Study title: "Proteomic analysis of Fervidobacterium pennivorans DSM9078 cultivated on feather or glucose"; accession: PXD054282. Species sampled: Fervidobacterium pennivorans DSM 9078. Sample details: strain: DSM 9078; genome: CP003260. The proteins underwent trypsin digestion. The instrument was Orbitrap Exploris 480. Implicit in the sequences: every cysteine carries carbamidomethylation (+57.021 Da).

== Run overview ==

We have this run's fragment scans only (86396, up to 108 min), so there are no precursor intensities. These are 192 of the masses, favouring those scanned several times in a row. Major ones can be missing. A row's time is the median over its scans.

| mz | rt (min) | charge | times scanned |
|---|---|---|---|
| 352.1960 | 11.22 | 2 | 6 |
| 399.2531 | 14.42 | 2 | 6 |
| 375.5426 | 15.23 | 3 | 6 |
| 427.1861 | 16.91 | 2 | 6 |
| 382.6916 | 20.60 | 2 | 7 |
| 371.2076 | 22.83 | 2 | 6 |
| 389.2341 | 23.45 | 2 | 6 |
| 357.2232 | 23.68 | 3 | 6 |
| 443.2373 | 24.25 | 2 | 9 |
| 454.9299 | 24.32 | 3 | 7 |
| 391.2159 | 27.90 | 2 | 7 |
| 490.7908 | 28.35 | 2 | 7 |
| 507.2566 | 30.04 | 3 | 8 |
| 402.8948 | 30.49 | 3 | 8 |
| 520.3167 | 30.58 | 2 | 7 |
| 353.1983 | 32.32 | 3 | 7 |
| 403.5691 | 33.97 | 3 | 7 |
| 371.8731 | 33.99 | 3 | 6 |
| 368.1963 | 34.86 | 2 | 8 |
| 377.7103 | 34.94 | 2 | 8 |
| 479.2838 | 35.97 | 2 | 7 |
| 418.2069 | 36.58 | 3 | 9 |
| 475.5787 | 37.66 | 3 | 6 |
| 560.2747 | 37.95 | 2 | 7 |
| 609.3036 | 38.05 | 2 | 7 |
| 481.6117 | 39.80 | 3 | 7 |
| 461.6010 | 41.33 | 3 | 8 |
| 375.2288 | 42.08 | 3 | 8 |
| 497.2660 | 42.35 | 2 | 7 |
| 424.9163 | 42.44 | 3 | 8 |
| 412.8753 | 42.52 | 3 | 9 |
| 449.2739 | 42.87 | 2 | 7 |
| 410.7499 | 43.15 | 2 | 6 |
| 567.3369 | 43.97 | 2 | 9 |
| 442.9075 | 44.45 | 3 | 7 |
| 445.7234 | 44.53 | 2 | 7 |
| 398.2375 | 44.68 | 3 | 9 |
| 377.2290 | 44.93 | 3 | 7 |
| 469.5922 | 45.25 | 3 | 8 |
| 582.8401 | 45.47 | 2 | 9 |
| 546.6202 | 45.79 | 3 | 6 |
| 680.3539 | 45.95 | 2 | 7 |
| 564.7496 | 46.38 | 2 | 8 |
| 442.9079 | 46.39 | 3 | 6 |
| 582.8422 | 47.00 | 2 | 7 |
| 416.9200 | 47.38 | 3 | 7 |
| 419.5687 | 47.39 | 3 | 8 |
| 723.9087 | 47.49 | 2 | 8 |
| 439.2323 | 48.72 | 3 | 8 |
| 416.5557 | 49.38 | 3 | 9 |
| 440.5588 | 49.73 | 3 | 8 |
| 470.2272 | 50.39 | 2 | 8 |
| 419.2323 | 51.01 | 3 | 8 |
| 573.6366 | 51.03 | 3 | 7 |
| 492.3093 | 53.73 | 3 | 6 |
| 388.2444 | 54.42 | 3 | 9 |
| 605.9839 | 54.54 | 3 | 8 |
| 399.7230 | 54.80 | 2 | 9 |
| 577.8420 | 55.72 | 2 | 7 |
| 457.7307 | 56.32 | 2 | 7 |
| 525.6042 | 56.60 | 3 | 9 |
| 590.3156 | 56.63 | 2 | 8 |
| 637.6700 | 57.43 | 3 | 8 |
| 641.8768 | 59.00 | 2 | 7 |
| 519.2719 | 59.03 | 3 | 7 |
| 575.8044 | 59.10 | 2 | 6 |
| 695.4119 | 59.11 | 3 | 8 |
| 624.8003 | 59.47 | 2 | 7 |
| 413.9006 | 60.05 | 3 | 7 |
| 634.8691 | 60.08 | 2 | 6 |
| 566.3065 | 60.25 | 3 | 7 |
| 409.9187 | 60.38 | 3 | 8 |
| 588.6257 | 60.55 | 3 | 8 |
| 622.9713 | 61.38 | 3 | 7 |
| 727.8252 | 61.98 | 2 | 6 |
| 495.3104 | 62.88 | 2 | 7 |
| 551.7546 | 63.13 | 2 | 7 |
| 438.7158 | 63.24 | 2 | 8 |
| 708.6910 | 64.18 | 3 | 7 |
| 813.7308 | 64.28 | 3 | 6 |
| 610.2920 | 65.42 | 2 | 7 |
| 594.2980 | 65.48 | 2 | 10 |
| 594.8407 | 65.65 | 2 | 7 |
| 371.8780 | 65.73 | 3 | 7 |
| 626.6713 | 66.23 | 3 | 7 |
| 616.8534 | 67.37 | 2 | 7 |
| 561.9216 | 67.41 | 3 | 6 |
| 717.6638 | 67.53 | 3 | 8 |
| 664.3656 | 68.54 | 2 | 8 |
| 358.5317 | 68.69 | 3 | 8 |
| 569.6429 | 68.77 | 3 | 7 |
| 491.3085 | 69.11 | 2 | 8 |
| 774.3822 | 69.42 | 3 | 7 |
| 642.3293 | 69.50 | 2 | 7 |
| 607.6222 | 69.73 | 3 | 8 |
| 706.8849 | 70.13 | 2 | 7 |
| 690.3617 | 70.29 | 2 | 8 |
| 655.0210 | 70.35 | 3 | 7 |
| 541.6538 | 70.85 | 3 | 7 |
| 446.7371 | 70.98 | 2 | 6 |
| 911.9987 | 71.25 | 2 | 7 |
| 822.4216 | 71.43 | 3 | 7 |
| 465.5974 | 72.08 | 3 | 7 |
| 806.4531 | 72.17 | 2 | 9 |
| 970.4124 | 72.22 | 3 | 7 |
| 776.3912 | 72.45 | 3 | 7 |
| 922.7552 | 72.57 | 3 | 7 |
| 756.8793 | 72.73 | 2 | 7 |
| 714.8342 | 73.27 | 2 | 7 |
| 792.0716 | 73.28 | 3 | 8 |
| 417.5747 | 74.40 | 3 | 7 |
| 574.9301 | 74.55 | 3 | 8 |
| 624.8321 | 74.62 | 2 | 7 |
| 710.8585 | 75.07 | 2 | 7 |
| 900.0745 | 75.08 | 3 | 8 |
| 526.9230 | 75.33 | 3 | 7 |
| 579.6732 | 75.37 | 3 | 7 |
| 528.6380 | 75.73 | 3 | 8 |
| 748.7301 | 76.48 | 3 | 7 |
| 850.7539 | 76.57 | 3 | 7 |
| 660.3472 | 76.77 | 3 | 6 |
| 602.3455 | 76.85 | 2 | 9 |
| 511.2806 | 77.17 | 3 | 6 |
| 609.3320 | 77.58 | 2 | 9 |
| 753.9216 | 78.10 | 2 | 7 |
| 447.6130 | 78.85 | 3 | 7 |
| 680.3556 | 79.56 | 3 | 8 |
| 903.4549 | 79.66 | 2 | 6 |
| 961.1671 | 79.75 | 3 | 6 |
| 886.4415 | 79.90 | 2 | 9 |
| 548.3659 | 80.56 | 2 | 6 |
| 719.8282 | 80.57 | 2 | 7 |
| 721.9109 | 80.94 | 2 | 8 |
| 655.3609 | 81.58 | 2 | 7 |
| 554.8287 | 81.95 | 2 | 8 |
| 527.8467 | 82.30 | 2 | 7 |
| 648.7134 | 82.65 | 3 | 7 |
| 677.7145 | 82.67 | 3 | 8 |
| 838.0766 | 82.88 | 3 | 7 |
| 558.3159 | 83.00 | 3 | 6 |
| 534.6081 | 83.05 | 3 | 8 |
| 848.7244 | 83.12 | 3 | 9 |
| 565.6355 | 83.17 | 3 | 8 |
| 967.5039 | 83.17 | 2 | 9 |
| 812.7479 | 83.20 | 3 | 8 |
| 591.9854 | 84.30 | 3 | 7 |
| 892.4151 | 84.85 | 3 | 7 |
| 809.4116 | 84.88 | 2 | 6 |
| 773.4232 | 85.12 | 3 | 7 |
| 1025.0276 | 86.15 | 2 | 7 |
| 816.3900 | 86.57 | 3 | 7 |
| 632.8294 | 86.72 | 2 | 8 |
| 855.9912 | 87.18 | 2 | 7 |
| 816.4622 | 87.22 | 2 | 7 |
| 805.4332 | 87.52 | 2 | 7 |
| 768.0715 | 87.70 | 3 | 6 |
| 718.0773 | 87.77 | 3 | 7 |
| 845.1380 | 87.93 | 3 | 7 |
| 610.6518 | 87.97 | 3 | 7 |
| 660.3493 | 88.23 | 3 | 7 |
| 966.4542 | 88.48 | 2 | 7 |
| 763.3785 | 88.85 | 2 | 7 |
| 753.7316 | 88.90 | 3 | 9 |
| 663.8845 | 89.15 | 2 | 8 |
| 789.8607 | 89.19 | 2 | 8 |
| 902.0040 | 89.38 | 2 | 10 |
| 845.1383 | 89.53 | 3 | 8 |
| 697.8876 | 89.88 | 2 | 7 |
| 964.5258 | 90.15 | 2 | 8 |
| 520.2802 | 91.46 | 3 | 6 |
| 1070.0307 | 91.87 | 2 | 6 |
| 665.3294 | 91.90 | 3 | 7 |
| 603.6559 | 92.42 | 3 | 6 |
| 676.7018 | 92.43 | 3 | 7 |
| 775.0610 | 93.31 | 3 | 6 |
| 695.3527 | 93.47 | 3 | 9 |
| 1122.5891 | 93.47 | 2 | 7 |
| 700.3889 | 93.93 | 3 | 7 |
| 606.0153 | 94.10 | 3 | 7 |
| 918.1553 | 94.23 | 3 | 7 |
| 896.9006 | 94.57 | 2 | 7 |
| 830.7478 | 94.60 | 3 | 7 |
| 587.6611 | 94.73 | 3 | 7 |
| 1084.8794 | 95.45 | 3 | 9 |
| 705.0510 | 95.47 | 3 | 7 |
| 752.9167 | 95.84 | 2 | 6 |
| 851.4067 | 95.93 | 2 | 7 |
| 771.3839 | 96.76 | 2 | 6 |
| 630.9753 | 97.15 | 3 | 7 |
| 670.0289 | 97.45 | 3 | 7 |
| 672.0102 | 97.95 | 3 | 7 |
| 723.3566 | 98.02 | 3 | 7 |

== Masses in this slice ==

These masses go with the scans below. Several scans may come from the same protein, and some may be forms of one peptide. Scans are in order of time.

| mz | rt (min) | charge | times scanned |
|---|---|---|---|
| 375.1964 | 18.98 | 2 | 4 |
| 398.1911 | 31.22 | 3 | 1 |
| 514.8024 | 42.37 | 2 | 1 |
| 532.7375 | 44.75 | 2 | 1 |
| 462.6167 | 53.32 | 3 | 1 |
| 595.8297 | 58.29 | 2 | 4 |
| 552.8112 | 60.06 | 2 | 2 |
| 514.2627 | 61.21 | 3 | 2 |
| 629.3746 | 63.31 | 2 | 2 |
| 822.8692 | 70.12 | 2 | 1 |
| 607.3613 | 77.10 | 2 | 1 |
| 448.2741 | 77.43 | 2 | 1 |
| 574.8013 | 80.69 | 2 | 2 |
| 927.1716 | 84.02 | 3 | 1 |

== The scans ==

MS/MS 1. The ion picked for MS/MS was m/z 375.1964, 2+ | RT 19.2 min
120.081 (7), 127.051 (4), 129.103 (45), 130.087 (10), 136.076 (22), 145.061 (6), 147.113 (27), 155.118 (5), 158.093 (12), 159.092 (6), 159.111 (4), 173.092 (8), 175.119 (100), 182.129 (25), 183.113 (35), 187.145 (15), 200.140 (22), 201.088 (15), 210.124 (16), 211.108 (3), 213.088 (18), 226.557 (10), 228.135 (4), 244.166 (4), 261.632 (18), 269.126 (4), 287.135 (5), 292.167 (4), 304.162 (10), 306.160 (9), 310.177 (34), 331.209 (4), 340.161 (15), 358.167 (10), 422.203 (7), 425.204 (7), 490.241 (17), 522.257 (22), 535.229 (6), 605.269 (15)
Sequence: unidentified

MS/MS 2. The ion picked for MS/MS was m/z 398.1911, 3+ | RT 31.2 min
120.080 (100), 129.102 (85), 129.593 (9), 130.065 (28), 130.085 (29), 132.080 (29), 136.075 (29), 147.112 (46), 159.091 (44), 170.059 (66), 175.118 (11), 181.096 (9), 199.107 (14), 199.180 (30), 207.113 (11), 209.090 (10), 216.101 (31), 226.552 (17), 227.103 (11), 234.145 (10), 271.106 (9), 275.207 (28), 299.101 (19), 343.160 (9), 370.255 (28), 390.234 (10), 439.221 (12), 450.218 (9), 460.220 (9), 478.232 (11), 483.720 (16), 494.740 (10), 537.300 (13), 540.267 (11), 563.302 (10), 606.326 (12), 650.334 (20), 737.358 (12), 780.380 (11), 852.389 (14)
Sequence: WEPENFDKK
P(correct): 0.99
Fragment annotation:
147.112	y(1)
275.207	y(2)
390.234	y(3)
537.300	y(4)
780.380	y(6)
439.221	y(7)(2+)
129.102	y(1)-18
130.085	y(1)-17
129.593	y(2)-17(2+)
494.740	y(8)-18(2+)
120.080	imm. F
159.091	imm. W

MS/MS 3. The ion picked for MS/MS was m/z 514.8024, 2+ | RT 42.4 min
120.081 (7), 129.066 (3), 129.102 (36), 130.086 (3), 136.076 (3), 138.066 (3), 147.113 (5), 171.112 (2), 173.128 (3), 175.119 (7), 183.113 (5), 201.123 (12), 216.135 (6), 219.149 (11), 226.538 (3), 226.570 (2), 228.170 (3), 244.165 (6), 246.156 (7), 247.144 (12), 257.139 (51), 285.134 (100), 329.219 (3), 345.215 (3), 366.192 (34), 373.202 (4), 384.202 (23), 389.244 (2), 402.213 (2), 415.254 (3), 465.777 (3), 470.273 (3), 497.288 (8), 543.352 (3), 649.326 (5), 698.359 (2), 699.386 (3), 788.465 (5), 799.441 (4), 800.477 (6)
Sequence: EVSGLVVTPK
P(correct): 0.90
Fragment annotation:
147.113	y(1)
244.165	y(2)
345.215	y(3)
543.352	y(5)
800.477	y(8)
129.102	y(1)-18
130.086	y(1)-17
201.123	a(2)

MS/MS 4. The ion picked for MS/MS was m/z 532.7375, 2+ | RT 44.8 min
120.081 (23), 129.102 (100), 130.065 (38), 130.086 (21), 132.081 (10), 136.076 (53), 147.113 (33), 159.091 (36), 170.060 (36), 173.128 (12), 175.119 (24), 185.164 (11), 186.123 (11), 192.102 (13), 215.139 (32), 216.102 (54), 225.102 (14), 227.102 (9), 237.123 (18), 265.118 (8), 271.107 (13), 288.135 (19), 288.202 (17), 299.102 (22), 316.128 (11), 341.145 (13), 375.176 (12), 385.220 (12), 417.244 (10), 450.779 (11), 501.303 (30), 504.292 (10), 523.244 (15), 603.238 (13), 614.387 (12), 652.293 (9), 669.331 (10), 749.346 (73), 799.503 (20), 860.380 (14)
Against scan 2, this peptide measures about 128.09 Da lighter. Recurring here: scan 2's y(1). Shifted by that mass, divided by the ion's charge: that scan's y(6) to 652.293 (y(5) here), y(7)(2+) to 375.176 (y(6)(2+) here).
Sequence: WEPENFDK
P(correct): 0.99
Fragment annotation:
147.113	y(1)
652.293	y(5)
749.346	y(6)
375.176	y(6)(2+)
316.128	b(2)
129.102	y(1)-18
130.086	y(1)-17
860.380	y(7)-18
288.135	a(2)
341.145	internal-PEN
603.238	internal-PENFD
120.081	imm. F
159.091	imm. W

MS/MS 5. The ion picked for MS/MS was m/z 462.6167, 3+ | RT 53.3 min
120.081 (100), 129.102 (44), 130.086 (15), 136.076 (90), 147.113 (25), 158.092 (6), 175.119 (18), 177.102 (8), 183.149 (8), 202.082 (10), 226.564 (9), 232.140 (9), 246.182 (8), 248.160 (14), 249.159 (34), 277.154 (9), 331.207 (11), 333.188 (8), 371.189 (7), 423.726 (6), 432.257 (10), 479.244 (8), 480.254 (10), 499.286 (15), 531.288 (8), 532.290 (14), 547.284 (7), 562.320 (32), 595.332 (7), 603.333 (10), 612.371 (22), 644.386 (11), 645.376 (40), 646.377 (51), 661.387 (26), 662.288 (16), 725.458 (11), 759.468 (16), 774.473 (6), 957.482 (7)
Sequence: KLQELLVSNITK
P(correct): 0.99
Fragment annotation:
147.113	y(1)
248.160	y(2)
562.320	y(5)
661.387	y(6)
774.473	y(7)
499.286	b(4)
612.371	b(5)
725.458	b(6)
129.102	y(1)-18
130.086	y(1)-17

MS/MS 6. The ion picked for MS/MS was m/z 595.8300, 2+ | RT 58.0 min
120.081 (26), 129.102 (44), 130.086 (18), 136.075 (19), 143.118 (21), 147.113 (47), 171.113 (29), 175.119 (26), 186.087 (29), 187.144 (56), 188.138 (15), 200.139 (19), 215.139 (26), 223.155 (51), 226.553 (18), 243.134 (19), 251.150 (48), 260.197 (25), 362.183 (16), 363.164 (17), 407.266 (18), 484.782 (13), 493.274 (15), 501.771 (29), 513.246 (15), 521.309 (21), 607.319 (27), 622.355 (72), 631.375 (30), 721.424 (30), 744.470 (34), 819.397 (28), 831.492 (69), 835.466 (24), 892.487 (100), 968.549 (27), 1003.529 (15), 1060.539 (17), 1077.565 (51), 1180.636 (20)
Sequence: LGQGNVTNFLK
P(correct): 0.99
Fragment annotation:
147.113	y(1)
260.197	y(2)
407.266	y(3)
521.309	y(4)
622.355	y(5)
721.424	y(6)
835.466	y(7)
892.487	y(8)
1077.565	y(10)
171.113	b(2)
129.102	y(1)-18
130.086	y(1)-17
1003.529	y(9)-17
501.771	y(9)-18(2+)
1060.539	y(10)-17
143.118	a(2)
186.087	internal-GQ
363.164	internal-TNF
120.081	imm. F

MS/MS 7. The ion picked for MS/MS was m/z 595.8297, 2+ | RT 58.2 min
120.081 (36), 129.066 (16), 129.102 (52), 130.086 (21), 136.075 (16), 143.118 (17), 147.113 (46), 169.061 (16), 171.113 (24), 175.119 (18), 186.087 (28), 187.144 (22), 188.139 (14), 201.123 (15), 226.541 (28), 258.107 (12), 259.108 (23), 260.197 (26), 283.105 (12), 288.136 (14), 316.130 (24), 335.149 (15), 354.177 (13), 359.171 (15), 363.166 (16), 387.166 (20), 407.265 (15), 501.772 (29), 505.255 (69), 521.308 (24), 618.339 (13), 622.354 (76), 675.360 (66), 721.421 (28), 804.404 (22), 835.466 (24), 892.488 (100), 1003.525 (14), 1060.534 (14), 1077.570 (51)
The same precursor as scan 6 and at about the same time. Recurring here: that scan's y(2), y(3), y(4), y(5), y(6), y(7), y(8) and y(10).
Sequence: LGQGNVTNFLK
P(correct): 0.99
Fragment annotation:
147.113	y(1)
260.197	y(2)
407.265	y(3)
521.308	y(4)
622.354	y(5)
721.421	y(6)
835.466	y(7)
892.488	y(8)
1077.570	y(10)
171.113	b(2)
129.102	y(1)-18
130.086	y(1)-17
1003.525	y(9)-17
501.772	y(9)-18(2+)
1060.534	y(10)-17
143.118	a(2)
186.087	internal-GQ
201.123	internal-VT
363.166	internal-TNF
120.081	imm. F

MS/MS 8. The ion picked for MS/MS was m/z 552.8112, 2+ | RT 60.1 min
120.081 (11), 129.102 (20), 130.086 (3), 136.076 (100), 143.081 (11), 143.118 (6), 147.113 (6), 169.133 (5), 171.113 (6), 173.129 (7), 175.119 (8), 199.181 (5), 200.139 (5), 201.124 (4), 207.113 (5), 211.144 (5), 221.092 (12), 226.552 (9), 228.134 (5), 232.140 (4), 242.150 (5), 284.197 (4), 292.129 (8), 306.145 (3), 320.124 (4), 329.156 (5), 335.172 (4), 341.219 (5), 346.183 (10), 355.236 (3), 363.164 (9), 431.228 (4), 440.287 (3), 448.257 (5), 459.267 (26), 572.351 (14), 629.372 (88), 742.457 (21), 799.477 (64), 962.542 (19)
Sequence: AAYGLGIINGR
P(correct): 0.99
Fragment annotation:
175.119	y(1)
232.140	y(2)
346.183	y(3)
459.267	y(4)
572.351	y(5)
629.372	y(6)
742.457	y(7)
799.477	y(8)
962.542	y(9)
143.081	b(2)
306.145	b(3)
363.164	b(4)
329.156	y(3)-17
335.172	a(4)
143.118	internal-GL-28
171.113	internal-GL
200.139	internal-IN-28
221.092	internal-YG
228.134	internal-IN
284.197	internal-LGI
292.129	internal-AYG
341.219	internal-IIN
136.076	imm. Y

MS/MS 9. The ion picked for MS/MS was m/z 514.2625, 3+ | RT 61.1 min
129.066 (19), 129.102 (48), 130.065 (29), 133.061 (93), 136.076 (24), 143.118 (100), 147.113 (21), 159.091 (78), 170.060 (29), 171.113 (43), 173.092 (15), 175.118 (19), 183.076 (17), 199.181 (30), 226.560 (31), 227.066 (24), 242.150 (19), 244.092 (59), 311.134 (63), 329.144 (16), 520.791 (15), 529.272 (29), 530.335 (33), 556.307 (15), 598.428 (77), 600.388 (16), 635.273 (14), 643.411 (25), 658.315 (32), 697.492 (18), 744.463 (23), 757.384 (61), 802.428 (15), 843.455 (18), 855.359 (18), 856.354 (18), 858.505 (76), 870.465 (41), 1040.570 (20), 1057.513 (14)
Sequence: DQWAGLIVEHSTGK
P(correct): 0.99
Fragment annotation:
147.113	y(1)
529.272	y(5)
658.315	y(6)
757.384	y(7)
870.465	y(8)
1040.570	y(10)
520.791	y(10)(2+)
556.307	y(11)(2+)
244.092	b(2)
129.102	y(1)-18
227.066	b(2)-17
242.150	internal-AGL
159.091	imm. W

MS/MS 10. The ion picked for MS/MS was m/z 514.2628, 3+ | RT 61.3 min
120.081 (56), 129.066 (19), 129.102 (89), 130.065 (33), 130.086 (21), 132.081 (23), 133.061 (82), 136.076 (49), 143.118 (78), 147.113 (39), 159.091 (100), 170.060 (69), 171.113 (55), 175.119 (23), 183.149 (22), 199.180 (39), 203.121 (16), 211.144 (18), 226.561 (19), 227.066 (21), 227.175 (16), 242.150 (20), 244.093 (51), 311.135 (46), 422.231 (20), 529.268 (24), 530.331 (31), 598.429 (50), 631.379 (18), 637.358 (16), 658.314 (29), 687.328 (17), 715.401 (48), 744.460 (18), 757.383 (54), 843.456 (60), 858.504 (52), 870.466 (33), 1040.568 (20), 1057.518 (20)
Same precursor as scan 9 and at about the same time. The peaks in common include scan 9's b(2), y(1), y(5), y(6), y(7), y(8) and y(10).
Sequence: DQWAGLIVEHSTGK
P(correct): 0.99
Fragment annotation:
147.113	y(1)
529.268	y(5)
658.314	y(6)
757.383	y(7)
870.466	y(8)
1040.568	y(10)
244.093	b(2)
129.102	y(1)-18
130.086	y(1)-17
227.066	b(2)-17
242.150	internal-AGL
159.091	imm. W

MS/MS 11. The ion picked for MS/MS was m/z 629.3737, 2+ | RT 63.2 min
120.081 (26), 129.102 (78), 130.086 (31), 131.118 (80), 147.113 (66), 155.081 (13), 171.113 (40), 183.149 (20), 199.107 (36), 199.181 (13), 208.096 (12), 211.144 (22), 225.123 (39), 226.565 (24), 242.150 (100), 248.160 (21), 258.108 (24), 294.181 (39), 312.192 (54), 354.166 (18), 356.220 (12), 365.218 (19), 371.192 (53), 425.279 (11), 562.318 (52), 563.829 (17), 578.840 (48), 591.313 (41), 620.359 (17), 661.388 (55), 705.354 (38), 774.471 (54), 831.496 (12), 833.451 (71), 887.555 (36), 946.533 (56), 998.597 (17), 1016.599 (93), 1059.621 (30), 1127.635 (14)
Against scan 5, this peptide measures about 128.10 Da lighter. Shared peaks include that scan's y(1), y(2), y(5), y(6) and y(7). Moved by the same mass: that scan's b(4) to 371.192 (b(3) here).
Sequence: LQELLVSNITK
P(correct): 0.99
Fragment annotation:
147.113	y(1)
248.160	y(2)
562.318	y(5)
661.388	y(6)
774.471	y(7)
887.555	y(8)
1016.599	y(9)
242.150	b(2)
371.192	b(3)
129.102	y(1)-18
130.086	y(1)-17
1127.635	y(10)-17
563.829	y(10)-18(2+)
225.123	b(2)-17
354.166	b(3)-17
258.108	internal-QE
356.220	internal-ELL

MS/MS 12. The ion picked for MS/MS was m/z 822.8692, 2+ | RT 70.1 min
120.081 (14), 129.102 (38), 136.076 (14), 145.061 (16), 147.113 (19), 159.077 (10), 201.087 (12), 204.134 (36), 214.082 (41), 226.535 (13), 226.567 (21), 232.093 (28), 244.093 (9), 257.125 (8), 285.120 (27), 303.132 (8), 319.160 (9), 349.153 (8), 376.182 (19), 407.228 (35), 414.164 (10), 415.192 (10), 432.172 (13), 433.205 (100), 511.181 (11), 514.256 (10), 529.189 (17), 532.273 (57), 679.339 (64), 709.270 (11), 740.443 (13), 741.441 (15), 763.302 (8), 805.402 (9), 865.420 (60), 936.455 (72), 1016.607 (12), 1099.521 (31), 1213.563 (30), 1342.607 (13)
Sequence: SGSAENYAWFVGGDGK
P(correct): 0.99
Fragment annotation:
147.113	y(1)
204.134	y(2)
319.160	y(3)
376.182	y(4)
433.205	y(5)
532.273	y(6)
679.339	y(7)
865.420	y(8)
936.455	y(9)
1099.521	y(10)
1213.563	y(11)
1342.607	y(12)
145.061	b(2)
232.093	b(3)
303.132	b(4)
432.172	b(5)
129.102	y(1)-18
415.192	y(5)-18
214.082	b(3)-18
285.120	b(4)-18
414.164	b(5)-18
529.189	b(6)-17
159.077	internal-SA
201.087	internal-AE
244.093	internal-EN
349.153	internal-NYA
120.081	imm. F
136.076	imm. Y

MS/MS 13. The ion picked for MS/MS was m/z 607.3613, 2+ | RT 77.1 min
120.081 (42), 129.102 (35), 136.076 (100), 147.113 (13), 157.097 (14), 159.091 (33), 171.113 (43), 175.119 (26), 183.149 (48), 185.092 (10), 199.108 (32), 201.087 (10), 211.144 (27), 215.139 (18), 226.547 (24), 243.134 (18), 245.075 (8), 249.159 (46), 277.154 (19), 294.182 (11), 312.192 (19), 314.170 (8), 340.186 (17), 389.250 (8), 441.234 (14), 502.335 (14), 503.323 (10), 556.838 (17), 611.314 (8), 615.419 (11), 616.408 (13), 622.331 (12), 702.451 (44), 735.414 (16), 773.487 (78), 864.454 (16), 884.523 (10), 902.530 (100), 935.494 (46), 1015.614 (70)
Sequence: TPLEASILTLR
P(correct): 0.99
Fragment annotation:
175.119	y(1)
389.250	y(3)
502.335	y(4)
615.419	y(5)
702.451	y(6)
773.487	y(7)
902.530	y(8)
1015.614	y(9)
556.838	y(10)(2+)
199.108	b(2)
312.192	b(3)
441.234	b(4)
884.523	y(8)-18
294.182	b(3)-18
171.113	a(2)
183.149	internal-PL-28
201.087	internal-EA
211.144	internal-PL
215.139	internal-LT
243.134	internal-LE
314.170	internal-LEA
340.186	internal-PLE
Likely co-fragmented peptide: YLAELFNVSR/2 at m/z 606.32, with b(2) 277.154, y(5) 622.331, y(6) 735.414, y(7) 864.454, y(8) 935.494

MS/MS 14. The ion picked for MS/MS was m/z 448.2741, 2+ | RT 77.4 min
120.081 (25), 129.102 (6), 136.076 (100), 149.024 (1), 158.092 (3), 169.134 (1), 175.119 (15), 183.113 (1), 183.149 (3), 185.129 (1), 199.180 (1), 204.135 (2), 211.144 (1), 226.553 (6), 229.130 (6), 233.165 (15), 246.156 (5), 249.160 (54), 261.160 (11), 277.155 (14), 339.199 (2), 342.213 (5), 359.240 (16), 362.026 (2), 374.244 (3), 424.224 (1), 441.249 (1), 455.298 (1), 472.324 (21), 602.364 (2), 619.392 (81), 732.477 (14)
Sequence: YLFILAR
P(correct): 0.99
Fragment annotation:
175.119	y(1)
246.156	y(2)
359.240	y(3)
472.324	y(4)
619.392	y(5)
732.477	y(6)
277.155	b(2)
424.224	b(3)
158.092	y(1)-17
229.130	y(2)-17
342.213	y(3)-17
455.298	y(4)-17
602.364	y(5)-17
249.160	a(2)
185.129	internal-LA
233.165	internal-LF-28
261.160	internal-LF
374.244	internal-LFI
120.081	imm. F
136.076	imm. Y

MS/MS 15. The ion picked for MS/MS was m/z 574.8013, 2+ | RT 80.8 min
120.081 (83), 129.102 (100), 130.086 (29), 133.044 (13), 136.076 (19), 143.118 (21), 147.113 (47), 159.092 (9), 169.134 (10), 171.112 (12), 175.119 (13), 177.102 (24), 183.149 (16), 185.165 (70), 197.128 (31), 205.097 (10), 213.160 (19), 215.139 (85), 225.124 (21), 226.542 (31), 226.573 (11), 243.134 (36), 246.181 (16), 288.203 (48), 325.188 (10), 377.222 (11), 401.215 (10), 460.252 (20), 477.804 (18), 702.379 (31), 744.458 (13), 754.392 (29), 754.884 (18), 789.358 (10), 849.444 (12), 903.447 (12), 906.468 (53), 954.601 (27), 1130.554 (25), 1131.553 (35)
Sequence: ELGFELGDLR
P(correct): 0.50
Could also be: ELGFEIGDLR 0.50
Fragment annotation (best match):
175.119	y(1)
288.203	y(2)
460.252	y(4)
702.379	y(6)
849.444	y(7)
906.468	y(8)
243.134	b(2)
225.124	b(2)-18
215.139	a(2)
120.081	imm. F

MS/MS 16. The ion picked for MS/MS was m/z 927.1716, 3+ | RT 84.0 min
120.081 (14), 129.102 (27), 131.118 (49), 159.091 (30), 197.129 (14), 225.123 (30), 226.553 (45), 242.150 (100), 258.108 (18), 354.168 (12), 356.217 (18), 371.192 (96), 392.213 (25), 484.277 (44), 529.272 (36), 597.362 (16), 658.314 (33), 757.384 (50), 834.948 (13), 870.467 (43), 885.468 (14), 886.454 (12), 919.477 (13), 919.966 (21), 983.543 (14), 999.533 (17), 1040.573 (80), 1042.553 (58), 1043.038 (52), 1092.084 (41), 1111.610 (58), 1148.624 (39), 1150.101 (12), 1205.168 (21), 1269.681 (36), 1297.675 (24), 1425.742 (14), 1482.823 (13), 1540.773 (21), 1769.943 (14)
Relative to scan 10, the neutral mass is about 1238.73 Da heavier. The peaks in common include that scan's y(5), y(6), y(7), y(8) and y(10). Moved by the same mass: scan 10's b(2) to 1482.823 (b(13) here).
Sequence: LQELLVSNITKDQWAGLIVEHSTGK
P(correct): 0.99
Fragment annotation:
392.213	y(4)
529.272	y(5)
658.314	y(6)
757.384	y(7)
870.467	y(8)
983.543	y(9)
1040.573	y(10)
1111.610	y(11)
1297.675	y(12)
1425.742	y(13)
1540.773	y(14)
885.468	y(16)(2+)
1042.553	y(19)(2+)
1092.084	y(20)(2+)
1148.624	y(21)(2+)
1205.168	y(22)(2+)
1269.681	y(23)(2+)
242.150	b(2)
371.192	b(3)
484.277	b(4)
597.362	b(5)
1482.823	b(13)
834.948	b(14)(2+)
129.102	y(1)-18
225.123	b(2)-17
354.168	b(3)-17
258.108	internal-QE
356.217	internal-ELL
159.091	imm. W

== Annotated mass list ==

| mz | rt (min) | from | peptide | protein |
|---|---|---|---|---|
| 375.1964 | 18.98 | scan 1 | unknown | - |
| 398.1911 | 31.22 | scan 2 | WEPENFDKK | Membrane carboxypeptidase (Penicillin-binding protein) (H9UCJ8) |
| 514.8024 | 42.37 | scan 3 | EVSGLVVTPK | Membrane carboxypeptidase (Penicillin-binding protein) (H9UCJ8) |
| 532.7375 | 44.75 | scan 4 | WEPENFDK | Membrane carboxypeptidase (Penicillin-binding protein) (H9UCJ8) |
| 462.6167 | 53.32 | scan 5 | KLQELLVSNITK | Membrane carboxypeptidase (Penicillin-binding protein) (H9UCJ8) |
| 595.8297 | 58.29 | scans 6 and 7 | LGQGNVTNFLK | Membrane carboxypeptidase (Penicillin-binding protein) (H9UCJ8) |
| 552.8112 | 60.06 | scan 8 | AAYGLGIINGR | Membrane carboxypeptidase (Penicillin-binding protein) (H9UCJ8) |
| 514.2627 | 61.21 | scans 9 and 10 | DQWAGLIVEHSTGK | Membrane carboxypeptidase (Penicillin-binding protein) (H9UCJ8) |
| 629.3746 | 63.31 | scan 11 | LQELLVSNITK | Membrane carboxypeptidase (Penicillin-binding protein) (H9UCJ8) |
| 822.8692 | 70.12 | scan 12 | SGSAENYAWFVGGDGK | Membrane carboxypeptidase (Penicillin-binding protein) (H9UCJ8) |
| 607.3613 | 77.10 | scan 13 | TPLEASILTLR | Membrane carboxypeptidase (Penicillin-binding protein) (H9UCJ8) |
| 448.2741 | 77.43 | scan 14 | YLFILAR | Membrane carboxypeptidase (Penicillin-binding protein) (H9UCJ8) |
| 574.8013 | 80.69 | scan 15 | ELGFELGDLR (I or L uncertain) | Membrane carboxypeptidase (Penicillin-binding protein) (H9UCJ8) |
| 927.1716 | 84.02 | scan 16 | LQELLVSNITKDQWAGLIVEHSTGK | Membrane carboxypeptidase (Penicillin-binding protein) (H9UCJ8) |

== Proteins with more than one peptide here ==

- Scans 2, 3, 4, 5, 6, 7, 8, 9, 10, 11, 12, 13, 14, 15 and 16: 13 peptides of Membrane carboxypeptidase (Penicillin-binding protein) (Ferpe_1140, H9UCJ8). These scans cover residues 264-273, 285-310, 313-323, 359-367, 393-403, 481-491, 516-538 and 543-552 of its 684 residues.